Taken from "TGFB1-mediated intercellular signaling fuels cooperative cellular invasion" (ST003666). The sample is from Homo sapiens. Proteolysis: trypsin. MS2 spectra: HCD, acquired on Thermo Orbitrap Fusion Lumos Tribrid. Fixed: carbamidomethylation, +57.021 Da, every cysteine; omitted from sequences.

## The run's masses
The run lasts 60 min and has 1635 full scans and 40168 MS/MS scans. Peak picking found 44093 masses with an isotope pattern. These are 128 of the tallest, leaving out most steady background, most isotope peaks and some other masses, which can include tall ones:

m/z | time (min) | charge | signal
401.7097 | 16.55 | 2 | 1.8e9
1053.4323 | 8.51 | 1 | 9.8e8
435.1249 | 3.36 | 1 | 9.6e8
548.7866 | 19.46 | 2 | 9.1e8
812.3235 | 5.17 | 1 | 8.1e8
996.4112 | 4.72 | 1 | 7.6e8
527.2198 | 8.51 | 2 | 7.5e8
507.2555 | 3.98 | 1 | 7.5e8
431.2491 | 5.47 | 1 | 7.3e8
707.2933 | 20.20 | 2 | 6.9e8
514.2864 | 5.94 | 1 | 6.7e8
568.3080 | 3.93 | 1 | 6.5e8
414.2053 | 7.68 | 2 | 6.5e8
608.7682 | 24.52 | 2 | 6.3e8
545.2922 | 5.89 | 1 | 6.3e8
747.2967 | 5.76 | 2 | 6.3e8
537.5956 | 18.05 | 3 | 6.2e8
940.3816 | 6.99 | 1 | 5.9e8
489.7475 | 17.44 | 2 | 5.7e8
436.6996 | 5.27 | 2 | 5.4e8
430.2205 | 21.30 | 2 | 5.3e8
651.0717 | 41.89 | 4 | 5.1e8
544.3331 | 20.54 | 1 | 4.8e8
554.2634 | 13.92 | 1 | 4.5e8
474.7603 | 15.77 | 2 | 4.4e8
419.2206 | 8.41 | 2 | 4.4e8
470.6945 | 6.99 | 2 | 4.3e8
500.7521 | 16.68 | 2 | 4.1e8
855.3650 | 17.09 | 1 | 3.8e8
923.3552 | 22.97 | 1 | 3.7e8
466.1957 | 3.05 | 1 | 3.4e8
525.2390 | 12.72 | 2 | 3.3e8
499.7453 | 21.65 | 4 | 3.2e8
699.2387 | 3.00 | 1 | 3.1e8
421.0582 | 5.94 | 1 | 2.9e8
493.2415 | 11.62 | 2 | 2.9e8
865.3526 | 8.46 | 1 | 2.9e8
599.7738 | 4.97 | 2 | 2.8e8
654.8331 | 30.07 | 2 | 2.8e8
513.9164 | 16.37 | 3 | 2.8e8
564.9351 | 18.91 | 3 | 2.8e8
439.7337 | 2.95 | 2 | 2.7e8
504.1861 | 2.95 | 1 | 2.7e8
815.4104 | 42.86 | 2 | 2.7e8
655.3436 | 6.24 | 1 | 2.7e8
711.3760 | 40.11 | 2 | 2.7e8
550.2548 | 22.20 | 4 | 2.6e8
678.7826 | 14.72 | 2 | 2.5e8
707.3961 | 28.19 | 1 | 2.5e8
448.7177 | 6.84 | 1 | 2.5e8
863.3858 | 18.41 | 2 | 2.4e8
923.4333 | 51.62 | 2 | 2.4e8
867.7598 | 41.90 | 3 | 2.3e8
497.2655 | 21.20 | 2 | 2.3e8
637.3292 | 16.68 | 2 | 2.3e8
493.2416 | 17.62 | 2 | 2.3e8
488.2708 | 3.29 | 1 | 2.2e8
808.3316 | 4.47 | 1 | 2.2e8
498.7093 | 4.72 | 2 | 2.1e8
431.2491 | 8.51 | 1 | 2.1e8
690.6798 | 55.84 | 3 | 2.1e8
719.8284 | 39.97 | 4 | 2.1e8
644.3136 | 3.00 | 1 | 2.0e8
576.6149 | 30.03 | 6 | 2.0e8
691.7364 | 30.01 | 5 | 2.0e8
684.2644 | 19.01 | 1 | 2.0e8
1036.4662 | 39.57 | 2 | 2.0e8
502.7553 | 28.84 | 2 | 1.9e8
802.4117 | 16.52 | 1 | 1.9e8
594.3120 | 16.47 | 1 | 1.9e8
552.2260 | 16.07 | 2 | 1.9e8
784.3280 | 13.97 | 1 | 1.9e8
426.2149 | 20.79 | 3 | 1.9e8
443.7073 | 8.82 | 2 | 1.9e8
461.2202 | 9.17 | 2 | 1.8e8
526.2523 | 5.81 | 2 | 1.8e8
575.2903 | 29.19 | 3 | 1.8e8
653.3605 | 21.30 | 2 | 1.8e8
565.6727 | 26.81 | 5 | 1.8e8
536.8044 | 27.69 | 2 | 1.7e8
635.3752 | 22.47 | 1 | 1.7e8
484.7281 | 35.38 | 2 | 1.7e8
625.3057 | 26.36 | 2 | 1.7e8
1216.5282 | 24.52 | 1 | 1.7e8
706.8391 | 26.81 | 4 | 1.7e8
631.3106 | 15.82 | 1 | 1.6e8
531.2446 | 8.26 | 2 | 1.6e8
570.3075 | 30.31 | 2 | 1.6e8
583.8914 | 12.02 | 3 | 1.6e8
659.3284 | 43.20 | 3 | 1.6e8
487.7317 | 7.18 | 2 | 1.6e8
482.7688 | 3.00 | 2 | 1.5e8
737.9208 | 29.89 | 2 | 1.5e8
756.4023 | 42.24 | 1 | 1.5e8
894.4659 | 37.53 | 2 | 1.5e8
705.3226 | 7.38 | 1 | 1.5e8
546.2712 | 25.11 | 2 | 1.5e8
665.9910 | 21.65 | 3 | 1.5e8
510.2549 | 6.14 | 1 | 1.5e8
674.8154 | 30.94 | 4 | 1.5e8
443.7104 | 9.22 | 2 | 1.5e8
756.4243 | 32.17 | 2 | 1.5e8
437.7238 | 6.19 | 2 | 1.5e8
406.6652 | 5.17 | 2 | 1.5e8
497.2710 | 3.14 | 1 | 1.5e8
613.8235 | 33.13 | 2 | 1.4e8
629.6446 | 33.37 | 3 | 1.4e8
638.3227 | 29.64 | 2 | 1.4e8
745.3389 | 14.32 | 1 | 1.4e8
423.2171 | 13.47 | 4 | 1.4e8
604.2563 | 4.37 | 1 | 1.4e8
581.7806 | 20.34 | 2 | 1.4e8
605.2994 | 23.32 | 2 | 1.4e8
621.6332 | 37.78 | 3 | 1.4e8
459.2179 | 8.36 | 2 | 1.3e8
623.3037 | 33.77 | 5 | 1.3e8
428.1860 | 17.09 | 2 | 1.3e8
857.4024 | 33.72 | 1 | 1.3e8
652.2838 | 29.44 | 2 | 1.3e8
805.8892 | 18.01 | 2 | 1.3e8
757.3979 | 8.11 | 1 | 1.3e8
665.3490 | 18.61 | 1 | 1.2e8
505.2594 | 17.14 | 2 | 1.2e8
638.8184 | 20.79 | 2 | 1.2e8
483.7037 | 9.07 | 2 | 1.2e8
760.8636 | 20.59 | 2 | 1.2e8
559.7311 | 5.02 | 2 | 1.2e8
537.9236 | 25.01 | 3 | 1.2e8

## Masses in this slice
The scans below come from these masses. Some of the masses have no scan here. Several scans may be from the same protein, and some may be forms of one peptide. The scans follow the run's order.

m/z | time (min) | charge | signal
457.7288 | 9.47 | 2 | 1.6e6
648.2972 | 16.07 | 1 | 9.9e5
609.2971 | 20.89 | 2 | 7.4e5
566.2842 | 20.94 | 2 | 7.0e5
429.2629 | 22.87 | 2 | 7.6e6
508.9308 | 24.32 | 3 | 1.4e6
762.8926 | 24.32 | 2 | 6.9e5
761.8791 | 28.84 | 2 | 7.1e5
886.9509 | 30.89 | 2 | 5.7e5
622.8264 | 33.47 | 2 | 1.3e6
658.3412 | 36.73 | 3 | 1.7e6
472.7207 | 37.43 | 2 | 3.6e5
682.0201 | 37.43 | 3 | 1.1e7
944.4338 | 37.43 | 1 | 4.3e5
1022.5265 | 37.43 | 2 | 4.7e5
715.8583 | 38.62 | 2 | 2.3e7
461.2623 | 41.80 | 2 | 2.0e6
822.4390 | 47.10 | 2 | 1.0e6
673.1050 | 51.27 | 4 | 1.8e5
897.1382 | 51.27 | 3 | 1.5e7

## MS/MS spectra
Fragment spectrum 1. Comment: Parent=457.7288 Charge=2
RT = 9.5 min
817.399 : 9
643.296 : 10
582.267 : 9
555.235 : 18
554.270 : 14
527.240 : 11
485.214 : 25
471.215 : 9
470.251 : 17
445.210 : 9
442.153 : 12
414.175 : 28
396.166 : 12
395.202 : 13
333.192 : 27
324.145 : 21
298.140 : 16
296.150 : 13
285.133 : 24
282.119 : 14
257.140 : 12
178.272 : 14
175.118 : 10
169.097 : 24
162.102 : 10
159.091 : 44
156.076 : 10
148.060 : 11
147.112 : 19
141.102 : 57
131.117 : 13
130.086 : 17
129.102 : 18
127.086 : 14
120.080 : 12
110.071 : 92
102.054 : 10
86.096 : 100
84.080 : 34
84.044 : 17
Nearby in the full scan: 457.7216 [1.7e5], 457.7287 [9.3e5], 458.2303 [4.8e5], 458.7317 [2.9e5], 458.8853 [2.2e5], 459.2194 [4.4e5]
Assigned peaks: 84.044 (immonium E-H2O) | 84.080 (immonium K-NH3) | 102.054 (immonium E) | 110.071 (immonium H) | 120.080 (immonium F) | 129.102 (y1-H2O) | 130.086 (y1-NH3) | 141.102 (a2) | 147.112 (y1) | 159.091 (immonium W) | 169.097 (b2) | 257.140 (internal FH-CO) | 285.133 (internal FH) | 296.150 (internal HW-CO) | 298.140 (b3) | 324.145 (internal HW) | 333.192 (y2) | 396.166 (internal EFH-H2O) | 414.175 (internal EFH) | 445.210 (b4) | 470.251 (y3) | 471.215 (internal FHW) | 485.214 (internal AEFH) | 554.270 (a5) | 582.267 (b5) | 817.399 (y6)
Best match: PAEFHWK
How sure: high

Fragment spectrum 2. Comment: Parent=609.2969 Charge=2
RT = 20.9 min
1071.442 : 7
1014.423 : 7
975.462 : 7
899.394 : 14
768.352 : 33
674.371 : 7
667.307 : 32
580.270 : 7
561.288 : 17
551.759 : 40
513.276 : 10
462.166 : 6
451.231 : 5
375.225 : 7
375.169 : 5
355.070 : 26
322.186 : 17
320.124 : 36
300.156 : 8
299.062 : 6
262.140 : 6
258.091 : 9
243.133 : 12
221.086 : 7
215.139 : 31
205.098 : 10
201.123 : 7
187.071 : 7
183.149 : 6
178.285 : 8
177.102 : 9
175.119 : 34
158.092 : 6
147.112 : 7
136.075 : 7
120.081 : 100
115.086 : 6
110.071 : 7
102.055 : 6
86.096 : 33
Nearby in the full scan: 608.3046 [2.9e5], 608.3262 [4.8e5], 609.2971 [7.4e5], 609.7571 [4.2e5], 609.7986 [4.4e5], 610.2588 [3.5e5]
Assigned peaks: 86.096 (immonium L/I) | 102.055 (immonium E) | 147.112 (y1) | 215.139 (a2) | 243.133 (b2) | 262.140 (y2) | 300.156 (b3) | 375.225 (y3) | 561.288 (y5) | 674.371 (y6) | 975.462 (y9)
Best match: LEGEDLGELDK
How sure: fairly high

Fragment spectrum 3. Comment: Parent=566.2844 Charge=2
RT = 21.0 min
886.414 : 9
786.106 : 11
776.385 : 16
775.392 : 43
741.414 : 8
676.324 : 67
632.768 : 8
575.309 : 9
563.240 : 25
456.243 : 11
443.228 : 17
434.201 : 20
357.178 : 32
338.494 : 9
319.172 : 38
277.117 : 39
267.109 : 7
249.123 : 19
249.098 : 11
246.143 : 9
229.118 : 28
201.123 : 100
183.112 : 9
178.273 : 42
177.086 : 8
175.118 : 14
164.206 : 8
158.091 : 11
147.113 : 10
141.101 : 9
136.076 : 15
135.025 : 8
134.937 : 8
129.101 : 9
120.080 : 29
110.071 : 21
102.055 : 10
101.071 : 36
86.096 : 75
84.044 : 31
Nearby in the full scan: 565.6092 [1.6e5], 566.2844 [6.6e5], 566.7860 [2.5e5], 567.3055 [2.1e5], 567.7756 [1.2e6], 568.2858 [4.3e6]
Assigned peaks: 84.044 (immonium E-H2O) | 86.096 (immonium L/I) | 101.071 (immonium Q) | 102.055 (immonium E) | 158.091 (y1-NH3) | 175.118 (y1) | 201.123 (a2) | 229.118 (b2) | 319.172 (y3) | 357.178 (b3) | 434.201 (y4) | 443.228 (y8-H2O^2) | 456.243 (b4) | 563.240 (y5) | 676.324 (y6) | 775.392 (y7) | 886.414 (y8-NH3)
Best match: DLQVLEDSGR
How sure: high

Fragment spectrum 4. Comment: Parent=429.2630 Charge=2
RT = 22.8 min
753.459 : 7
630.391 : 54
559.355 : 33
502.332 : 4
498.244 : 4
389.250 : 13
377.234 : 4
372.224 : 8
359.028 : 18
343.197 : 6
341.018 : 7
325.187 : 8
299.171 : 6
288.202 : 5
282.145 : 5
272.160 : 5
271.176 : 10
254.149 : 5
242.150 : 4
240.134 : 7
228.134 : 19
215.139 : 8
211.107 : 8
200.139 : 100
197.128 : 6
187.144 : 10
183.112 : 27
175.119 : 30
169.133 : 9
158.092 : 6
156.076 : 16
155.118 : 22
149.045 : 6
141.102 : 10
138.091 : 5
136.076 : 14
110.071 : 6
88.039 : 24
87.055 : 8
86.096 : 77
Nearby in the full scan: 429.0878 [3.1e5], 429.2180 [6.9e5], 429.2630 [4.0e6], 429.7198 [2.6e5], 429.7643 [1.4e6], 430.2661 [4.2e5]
Assigned peaks: 86.096 (immonium L/I) | 87.055 (a1) | 158.092 (y1-NH3) | 175.119 (y1) | 187.144 (internal LT-CO) | 197.128 (internal LT-H2O) | 200.139 (a2) | 211.107 (b2-NH3) | 215.139 (internal LT) | 228.134 (b2) | 242.150 (internal LAG) | 254.149 (internal GLT-H2O) | 271.176 (a3) | 272.160 (internal GLT) | 282.145 (b3-NH3) | 288.202 (y2) | 299.171 (b3) | 343.197 (internal AGLT) | 372.224 (y3-NH3) | 389.250 (y3) | 502.332 (y4) | 559.355 (y5) | 630.391 (y6)
Best match: NLAGLTLR
How sure: high

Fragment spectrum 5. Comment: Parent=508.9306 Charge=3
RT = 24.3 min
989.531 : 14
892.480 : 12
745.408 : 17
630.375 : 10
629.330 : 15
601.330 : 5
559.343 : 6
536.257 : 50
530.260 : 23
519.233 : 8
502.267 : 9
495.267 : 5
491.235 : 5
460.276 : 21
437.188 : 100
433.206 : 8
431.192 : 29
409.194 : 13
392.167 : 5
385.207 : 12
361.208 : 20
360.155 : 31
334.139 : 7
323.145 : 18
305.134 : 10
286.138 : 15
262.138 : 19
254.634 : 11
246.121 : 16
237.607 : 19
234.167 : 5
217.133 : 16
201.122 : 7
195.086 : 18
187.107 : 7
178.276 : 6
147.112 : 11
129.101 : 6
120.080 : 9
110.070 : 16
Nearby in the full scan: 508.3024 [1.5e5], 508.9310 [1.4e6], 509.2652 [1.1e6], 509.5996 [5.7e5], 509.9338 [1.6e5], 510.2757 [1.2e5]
Assigned peaks: 110.070 (immonium H) | 120.080 (immonium F) | 129.101 (y1-H2O) | 147.112 (y1) | 195.086 (b2) | 262.138 (y2) | 286.138 (internal DAV) | 305.134 (b3-H2O) | 323.145 (b3) | 334.139 (internal FDA) | 360.155 (internal PFD) | 361.208 (y3) | 385.207 (internal DAVV) | 409.194 (a4) | 431.192 (internal PFDA) | 433.206 (internal FDAV) | 437.188 (b4) | 460.276 (y4) | 495.267 (y9^2) | 519.233 (b5-NH3) | 530.260 (internal PFDAV) | 536.257 (b5) | 559.343 (y5) | 629.330 (internal PFDAVV) | 630.375 (y6) | 745.408 (y7) | 892.480 (y8) | 989.531 (y9)
Best match: HGQNVPFDAVVVDK
How sure: high

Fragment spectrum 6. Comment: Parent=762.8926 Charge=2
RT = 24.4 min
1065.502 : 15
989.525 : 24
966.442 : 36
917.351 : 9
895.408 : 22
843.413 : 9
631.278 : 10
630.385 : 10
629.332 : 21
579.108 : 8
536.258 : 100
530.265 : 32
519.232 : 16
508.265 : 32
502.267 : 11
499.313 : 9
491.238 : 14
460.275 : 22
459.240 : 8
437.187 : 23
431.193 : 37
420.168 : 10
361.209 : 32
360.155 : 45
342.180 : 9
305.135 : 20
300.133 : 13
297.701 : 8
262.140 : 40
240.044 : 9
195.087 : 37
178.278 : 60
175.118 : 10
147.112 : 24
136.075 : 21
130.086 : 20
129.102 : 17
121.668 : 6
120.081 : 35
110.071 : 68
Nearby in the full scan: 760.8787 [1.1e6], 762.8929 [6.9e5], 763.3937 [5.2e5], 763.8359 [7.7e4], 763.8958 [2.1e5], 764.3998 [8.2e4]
Same neutral mass as scan 5, at another charge and at about the same time. Shared peaks include scan 5's b4, b5, y1, y2, y3, y4, y6 and y9.
Assigned peaks: 110.071 (immonium H) | 120.081 (immonium F) | 129.102 (y1-H2O) | 130.086 (y1-NH3) | 147.112 (y1) | 195.087 (b2) | 262.140 (y2) | 305.135 (b3-H2O) | 360.155 (internal PFD) | 361.209 (y3) | 420.168 (b4-NH3) | 431.193 (internal PFDA) | 437.187 (b4) | 460.275 (y4) | 508.265 (a5) | 519.232 (b5-NH3) | 536.258 (b5) | 629.332 (internal PFDAVV) | 630.385 (y6) | 895.408 (b8) | 966.442 (b9) | 989.525 (y9) | 1065.502 (b10)
Best match: HGQNVPFDAVVVDK
How sure: high

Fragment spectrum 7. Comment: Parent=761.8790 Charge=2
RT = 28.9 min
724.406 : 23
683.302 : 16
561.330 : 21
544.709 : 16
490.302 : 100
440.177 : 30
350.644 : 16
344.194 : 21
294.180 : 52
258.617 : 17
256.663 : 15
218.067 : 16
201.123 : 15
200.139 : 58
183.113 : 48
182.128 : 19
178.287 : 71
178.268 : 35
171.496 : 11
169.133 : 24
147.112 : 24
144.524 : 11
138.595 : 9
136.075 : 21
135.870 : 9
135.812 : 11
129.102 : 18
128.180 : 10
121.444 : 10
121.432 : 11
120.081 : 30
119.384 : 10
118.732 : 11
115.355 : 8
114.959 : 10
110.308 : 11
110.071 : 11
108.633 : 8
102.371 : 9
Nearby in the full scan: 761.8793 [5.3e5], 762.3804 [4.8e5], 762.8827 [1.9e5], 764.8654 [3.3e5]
Assigned peaks: 120.081 (immonium F) | 129.102 (y1-H2O) | 136.075 (immonium Y) | 147.112 (y1) | 200.139 (a2) | 294.180 (y2) | 344.194 (internal PVF) | 440.177 (b4-NH3) | 490.302 (y4) | 561.330 (y5) | 724.406 (y6)
Best match: QVNDVNEYAPVFK
How sure: fairly high

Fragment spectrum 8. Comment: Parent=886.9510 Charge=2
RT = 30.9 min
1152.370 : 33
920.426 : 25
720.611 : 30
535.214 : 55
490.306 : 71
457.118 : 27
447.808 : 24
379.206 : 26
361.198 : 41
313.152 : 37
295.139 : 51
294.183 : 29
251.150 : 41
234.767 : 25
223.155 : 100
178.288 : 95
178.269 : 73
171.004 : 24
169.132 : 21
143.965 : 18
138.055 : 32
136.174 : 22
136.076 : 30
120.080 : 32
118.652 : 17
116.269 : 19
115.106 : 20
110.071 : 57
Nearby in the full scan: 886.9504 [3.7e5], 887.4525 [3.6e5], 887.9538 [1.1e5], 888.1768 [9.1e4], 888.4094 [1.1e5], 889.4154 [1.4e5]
Assigned peaks: 110.071 (immonium H) | 120.080 (immonium F) | 136.076 (immonium Y) | 223.155 (a2) | 251.150 (b2) | 294.183 (y2) | 361.198 (b3-H2O) | 379.206 (b3) | 490.306 (y4)
Best match: HIQVNDVNEYAPVFK
How sure: medium

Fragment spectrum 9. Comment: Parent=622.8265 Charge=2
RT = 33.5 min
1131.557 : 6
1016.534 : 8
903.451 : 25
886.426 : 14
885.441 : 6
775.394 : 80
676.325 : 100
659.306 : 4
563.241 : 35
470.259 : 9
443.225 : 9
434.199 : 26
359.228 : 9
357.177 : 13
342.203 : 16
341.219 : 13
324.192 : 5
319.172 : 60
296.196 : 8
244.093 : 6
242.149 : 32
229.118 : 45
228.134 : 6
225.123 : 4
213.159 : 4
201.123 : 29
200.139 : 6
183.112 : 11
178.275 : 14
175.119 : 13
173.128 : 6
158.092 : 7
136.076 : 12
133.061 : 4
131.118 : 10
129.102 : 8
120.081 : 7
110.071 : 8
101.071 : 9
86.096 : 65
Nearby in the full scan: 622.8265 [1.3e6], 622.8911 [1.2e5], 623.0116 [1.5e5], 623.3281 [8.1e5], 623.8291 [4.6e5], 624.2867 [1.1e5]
Compared with scan 3, the neutral mass is about 113.08 Da heavier. Recurring here: scan 3's y1, y3, y4, y5, y6 and y7. Shifted by that mass: that scan's b2 to 342.203 (b3 here), b3 to 470.259 (b4 here).
Assigned peaks: 86.096 (immonium L/I) | 101.071 (immonium Q) | 158.092 (y1-NH3) | 175.119 (y1) | 200.139 (internal QV-CO) | 201.123 (a2) | 213.159 (internal VL) | 228.134 (internal QV) | 229.118 (b2) | 242.149 (internal LQ) | 319.172 (y3) | 324.192 (b3-H2O) | 341.219 (internal LQV) | 342.203 (b3) | 357.177 (internal DLQ) | 434.199 (y4) | 443.225 (y8-H2O^2) | 470.259 (b4) | 563.241 (y5) | 676.325 (y6) | 775.394 (y7) | 885.441 (y8-H2O) | 886.426 (y8-NH3) | 903.451 (y8) | 1016.534 (y9) | 1131.557 (y10)
Best match: LDLQVLEDSGR
How sure: high

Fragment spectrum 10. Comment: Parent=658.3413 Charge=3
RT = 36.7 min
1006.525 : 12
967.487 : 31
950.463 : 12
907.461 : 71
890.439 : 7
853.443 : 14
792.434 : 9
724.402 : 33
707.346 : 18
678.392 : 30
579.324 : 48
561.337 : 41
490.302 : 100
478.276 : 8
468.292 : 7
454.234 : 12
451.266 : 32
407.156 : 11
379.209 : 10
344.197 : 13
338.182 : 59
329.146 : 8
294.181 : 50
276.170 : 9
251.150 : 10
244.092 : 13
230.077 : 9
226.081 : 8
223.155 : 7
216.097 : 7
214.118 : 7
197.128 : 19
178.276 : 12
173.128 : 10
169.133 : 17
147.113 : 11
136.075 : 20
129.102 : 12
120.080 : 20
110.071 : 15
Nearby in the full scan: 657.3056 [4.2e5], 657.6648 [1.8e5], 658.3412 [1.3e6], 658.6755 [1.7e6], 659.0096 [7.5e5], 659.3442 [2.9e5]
Against scan 7, this peptide measures about 450.26 Da heavier. Shared peaks include scan 7's y1, y2, y4, y5 and y6.
Assigned peaks: 110.071 (immonium H) | 120.080 (immonium F) | 129.102 (y1-H2O) | 136.075 (immonium Y) | 147.113 (y1) | 173.128 (a2) | 197.128 (y3^2) | 214.118 (internal VN) | 216.097 (internal NE-CO) | 223.155 (internal HI-CO) | 226.081 (internal NE-H2O) | 230.077 (internal ND) | 244.092 (internal NE) | 251.150 (internal HI) | 276.170 (y2-H2O) | 294.181 (y2) | 329.146 (internal VND) | 338.182 (b3) | 344.197 (internal PVF) | 379.209 (internal HIQ) | 407.156 (internal NEY) | 451.266 (b4) | 454.234 (b8^2) | 478.276 (internal VHIQ) | 490.302 (y4) | 561.337 (y5) | 579.324 (b5) | 678.392 (b6) | 724.402 (y6) | 792.434 (b7) | 853.443 (y7) | 890.439 (b8-NH3) | 907.461 (b8) | 950.463 (y8-NH3) | 967.487 (y8) | 1006.525 (b9)
Best match: TVHIQVNDVNEYAPVFK
How sure: high

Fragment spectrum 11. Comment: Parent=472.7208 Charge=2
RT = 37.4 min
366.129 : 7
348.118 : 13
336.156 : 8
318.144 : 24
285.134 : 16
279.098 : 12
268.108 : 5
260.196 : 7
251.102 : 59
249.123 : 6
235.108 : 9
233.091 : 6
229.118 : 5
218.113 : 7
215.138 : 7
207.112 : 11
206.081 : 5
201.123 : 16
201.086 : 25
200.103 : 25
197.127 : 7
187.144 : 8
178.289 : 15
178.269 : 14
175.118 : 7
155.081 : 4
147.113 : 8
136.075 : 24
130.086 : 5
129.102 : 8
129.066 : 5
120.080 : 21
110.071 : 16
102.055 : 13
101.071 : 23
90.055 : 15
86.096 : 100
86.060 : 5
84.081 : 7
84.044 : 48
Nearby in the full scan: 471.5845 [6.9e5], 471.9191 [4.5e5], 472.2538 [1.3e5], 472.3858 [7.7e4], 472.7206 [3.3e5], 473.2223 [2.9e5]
Assigned peaks: 84.044 (immonium Q-NH3) | 86.096 (immonium L/I) | 90.055 (y1) | 101.071 (immonium Q) | 120.080 (immonium F) | 136.075 (immonium Y) | 187.144 (internal TI-CO) | 197.127 (internal TI-H2O) | 200.103 (y2-H2O) | 201.086 (y2-NH3) | 207.112 (internal SF-CO) | 215.138 (internal TI) | 218.113 (y2) | 235.108 (internal SF) | 249.123 (internal FT) | 251.102 (a2) | 279.098 (b2) | 318.144 (internal SFT-H2O) | 336.156 (internal SFT) | 348.118 (b3-H2O) | 366.129 (b3)
Best match: DYSFTIQA
How sure: fairly high

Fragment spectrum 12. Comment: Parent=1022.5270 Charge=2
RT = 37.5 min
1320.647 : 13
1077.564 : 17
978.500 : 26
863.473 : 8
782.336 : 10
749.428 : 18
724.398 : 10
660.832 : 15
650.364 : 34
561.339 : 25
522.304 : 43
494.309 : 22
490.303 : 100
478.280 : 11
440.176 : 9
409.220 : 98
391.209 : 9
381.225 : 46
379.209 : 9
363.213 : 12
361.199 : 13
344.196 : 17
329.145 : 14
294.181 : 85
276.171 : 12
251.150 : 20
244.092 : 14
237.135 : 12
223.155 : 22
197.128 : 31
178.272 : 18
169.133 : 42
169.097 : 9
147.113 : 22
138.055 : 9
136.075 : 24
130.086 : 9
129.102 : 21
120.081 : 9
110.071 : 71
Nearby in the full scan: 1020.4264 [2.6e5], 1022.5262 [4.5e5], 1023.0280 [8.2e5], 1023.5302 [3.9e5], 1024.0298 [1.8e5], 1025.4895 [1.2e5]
Against scan 10, the neutral mass is about 71.04 Da heavier. The peaks in common include scan 10's y1, y2, y4, y5 and y6. Shifted by that mass: scan 10's b3 to 409.220 (b4 here), b4 to 522.304 (b5 here), b5 to 650.364 (b6 here), b6 to 749.428 (b7 here), b7 to 863.473 (b8 here).
Assigned peaks: 110.071 (immonium H) | 120.081 (immonium F) | 129.102 (y1-H2O) | 130.086 (y1-NH3) | 136.075 (immonium Y) | 147.113 (y1) | 169.097 (internal AP) | 169.133 (internal PV-CO) | 197.128 (internal PV) | 223.155 (internal HI-CO) | 237.135 (internal VH) | 244.092 (internal NE) | 251.150 (internal HI) | 276.171 (y2-H2O) | 294.181 (y2) | 329.145 (internal VND) | 344.196 (internal PVF) | 379.209 (internal HIQ) | 381.225 (a4) | 391.209 (b4-H2O) | 409.220 (b4) | 478.280 (internal VHIQ) | 490.303 (y4) | 494.309 (a5) | 522.304 (b5) | 561.339 (y5) | 650.364 (b6) | 660.832 (b12^2) | 724.398 (y6) | 749.428 (b7) | 863.473 (b8) | 978.500 (b9) | 1077.564 (b10) | 1320.647 (b12)
Best match: ATVHIQVNDVNEYAPVFK
How sure: high

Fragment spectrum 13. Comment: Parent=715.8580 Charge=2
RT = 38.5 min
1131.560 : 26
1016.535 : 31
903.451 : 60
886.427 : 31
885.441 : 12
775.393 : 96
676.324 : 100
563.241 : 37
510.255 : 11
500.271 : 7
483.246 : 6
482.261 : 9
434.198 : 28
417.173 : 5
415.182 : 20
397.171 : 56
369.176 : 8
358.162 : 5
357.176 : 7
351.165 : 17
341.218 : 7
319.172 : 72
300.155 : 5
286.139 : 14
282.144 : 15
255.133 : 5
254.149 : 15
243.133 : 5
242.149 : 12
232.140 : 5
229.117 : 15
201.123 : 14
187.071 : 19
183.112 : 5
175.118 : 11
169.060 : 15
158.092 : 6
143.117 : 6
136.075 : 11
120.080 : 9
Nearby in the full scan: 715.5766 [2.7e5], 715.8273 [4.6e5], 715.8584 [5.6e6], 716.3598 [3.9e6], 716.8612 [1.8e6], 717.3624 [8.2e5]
Relative to scan 9, the neutral mass is about 186.06 Da heavier. Shared peaks include that scan's y3, y4, y5, y6, y7, y8, y9 and y10. Moved by the same mass: that scan's b2 to 415.182 (b4 here).
Assigned peaks: 158.092 (y1-NH3) | 169.060 (b2-H2O) | 175.118 (y1) | 187.071 (b2) | 201.123 (internal LD-CO) | 229.117 (internal LD) | 232.140 (y2) | 242.149 (internal LQ) | 243.133 (internal LE) | 282.144 (b3-H2O) | 286.139 (internal GLD) | 300.155 (b3) | 319.172 (y3) | 341.218 (internal LQV) | 357.176 (internal DLQ) | 358.162 (internal LED) | 397.171 (b4-H2O) | 415.182 (b4) | 417.173 (y4-NH3) | 434.198 (y4) | 510.255 (b5-H2O) | 563.241 (y5) | 676.324 (y6) | 775.393 (y7) | 885.441 (y8-H2O) | 886.427 (y8-NH3) | 903.451 (y8) | 1016.535 (y9) | 1131.560 (y10)
Best match: EGLDLQVLEDSGR
How sure: high

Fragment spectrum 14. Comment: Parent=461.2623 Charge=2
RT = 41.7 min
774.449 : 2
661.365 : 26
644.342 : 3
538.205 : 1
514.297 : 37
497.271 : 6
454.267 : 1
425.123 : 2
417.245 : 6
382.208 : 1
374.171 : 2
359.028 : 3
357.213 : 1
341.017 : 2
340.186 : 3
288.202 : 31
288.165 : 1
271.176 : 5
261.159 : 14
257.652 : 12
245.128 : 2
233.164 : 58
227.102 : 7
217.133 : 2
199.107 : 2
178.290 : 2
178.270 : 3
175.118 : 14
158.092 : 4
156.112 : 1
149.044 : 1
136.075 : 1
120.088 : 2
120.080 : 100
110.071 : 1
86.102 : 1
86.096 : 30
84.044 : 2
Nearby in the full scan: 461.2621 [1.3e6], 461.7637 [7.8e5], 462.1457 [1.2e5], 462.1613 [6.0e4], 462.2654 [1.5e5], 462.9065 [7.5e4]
Assigned peaks: 84.044 (immonium E-H2O) | 86.096 (immonium L/I) | 120.080 (immonium F) | 158.092 (y1-NH3) | 175.118 (y1) | 199.107 (internal PE-CO) | 217.133 (internal FP-CO) | 227.102 (internal PE) | 233.164 (a2) | 245.128 (internal FP) | 257.652 (y4^2) | 261.159 (b2) | 271.176 (y2-NH3) | 288.202 (y2) | 340.186 (internal PEL) | 374.171 (internal FPE) | 417.245 (y3) | 497.271 (y4-NH3) | 514.297 (y4) | 644.342 (y5-NH3) | 661.365 (y5) | 774.449 (y6)
Best match: FLFPELR
How sure: high

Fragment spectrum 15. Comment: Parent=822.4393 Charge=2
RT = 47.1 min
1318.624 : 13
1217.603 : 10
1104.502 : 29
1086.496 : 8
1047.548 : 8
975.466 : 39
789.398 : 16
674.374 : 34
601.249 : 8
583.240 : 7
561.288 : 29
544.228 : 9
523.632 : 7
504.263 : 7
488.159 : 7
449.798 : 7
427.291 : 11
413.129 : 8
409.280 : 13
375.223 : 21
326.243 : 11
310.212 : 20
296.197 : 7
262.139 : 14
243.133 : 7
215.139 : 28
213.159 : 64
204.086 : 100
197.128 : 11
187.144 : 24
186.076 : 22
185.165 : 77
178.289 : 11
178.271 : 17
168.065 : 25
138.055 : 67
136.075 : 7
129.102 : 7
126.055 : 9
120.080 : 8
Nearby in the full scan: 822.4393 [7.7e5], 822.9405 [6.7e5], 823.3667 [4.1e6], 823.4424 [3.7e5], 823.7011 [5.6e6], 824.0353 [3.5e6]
Against scan 2, this peptide measures about 426.28 Da heavier. The peaks in common include scan 2's y2, y3, y5, y6 and y9.
Assigned peaks: 129.102 (y1-H2O) | 185.165 (a2) | 187.144 (internal LT-CO) | 197.128 (internal LT-H2O) | 213.159 (b2) | 215.139 (internal LT) | 243.133 (internal LE) | 262.139 (y2) | 326.243 (b3) | 375.223 (y3) | 409.280 (b4-H2O) | 427.291 (b4) | 504.263 (y4) | 561.288 (y5) | 674.374 (y6) | 789.398 (y7) | 975.466 (y9) | 1086.496 (y10-H2O) | 1104.502 (y10)
Best match: LVLTLEGEDLGELDK
How sure: high

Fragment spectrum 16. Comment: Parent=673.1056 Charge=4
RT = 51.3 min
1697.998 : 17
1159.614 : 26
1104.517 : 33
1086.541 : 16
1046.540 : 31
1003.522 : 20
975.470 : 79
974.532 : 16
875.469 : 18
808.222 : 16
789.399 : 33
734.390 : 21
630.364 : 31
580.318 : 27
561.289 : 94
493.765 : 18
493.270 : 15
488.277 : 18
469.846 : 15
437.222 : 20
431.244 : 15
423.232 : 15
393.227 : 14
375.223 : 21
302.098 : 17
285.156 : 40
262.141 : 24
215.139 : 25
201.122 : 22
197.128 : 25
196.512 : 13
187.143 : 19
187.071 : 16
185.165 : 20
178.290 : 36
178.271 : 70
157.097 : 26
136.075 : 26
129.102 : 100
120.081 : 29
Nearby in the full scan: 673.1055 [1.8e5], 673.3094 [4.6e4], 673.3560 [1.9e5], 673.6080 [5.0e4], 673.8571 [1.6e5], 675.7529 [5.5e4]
Against scan 15, the neutral mass is about 1045.53 Da heavier. Recurring here: scan 15's y2, y3, y5, y7, y9 and y10.
Assigned peaks: 129.102 (a2) | 157.097 (b2) | 187.071 (internal EG) | 187.143 (internal LT-CO) | 197.128 (internal LT-H2O) | 215.139 (internal LT) | 262.141 (y2) | 285.156 (b3) | 302.098 (internal GED) | 375.223 (y3) | 561.289 (y5) | 580.318 (b11^2) | 734.390 (b7) | 789.399 (y7) | 975.470 (y9) | 1046.540 (b10) | 1104.517 (y10) | 1159.614 (b11)
Best match: GVQIQAHPSQLVLTLEGEDLGELDK
How sure: fairly high

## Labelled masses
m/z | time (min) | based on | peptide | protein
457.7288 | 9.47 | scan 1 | PAEFHWK | CLSTN1 (or a close relative)
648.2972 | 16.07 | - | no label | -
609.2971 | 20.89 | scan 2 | LEGEDLGELDK | CLSTN1
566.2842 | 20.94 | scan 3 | DLQVLEDSGR | CLSTN1
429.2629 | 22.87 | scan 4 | NLAGLTLR | CLSTN1
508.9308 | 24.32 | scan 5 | HGQNVPFDAVVVDK | CLSTN1
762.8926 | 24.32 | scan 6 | HGQNVPFDAVVVDK | CLSTN1
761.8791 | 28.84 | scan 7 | QVNDVNEYAPVFK | CLSTN1
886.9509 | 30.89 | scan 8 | HIQVNDVNEYAPVFK (uncertain) | CLSTN1, if the peptide is right
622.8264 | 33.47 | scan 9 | LDLQVLEDSGR | CLSTN1
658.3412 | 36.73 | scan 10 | TVHIQVNDVNEYAPVFK | CLSTN1
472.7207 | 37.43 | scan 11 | DYSFTIQA | CLSTN1
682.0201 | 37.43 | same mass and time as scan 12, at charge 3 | ATVHIQVNDVNEYAPVFK | CLSTN1
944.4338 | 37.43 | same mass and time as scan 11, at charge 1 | DYSFTIQA | CLSTN1
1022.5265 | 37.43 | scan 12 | ATVHIQVNDVNEYAPVFK | CLSTN1
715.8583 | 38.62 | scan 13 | EGLDLQVLEDSGR | CLSTN1
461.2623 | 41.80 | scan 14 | FLFPELR | CLSTN1
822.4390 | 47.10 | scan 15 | LVLTLEGEDLGELDK | CLSTN1
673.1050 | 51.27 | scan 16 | GVQIQAHPSQLVLTLEGEDLGELDK | CLSTN1
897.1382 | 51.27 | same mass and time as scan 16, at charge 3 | GVQIQAHPSQLVLTLEGEDLGELDK | CLSTN1

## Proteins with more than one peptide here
- Scans 1, 2, 3, 4, 5, 6, 7, 9, 10, 11, 12, 13, 14, 15 and 16: 14 peptides of Calsyntenin-1 (CLSTN1, O94985). These scans cover residues 90-103, 123-130, 148-165, 443-449, 538-545, 563-600 and 677-683 of its 981 residues. 1 of the peptides could also come from a close relative. Scan 8 may belong here too.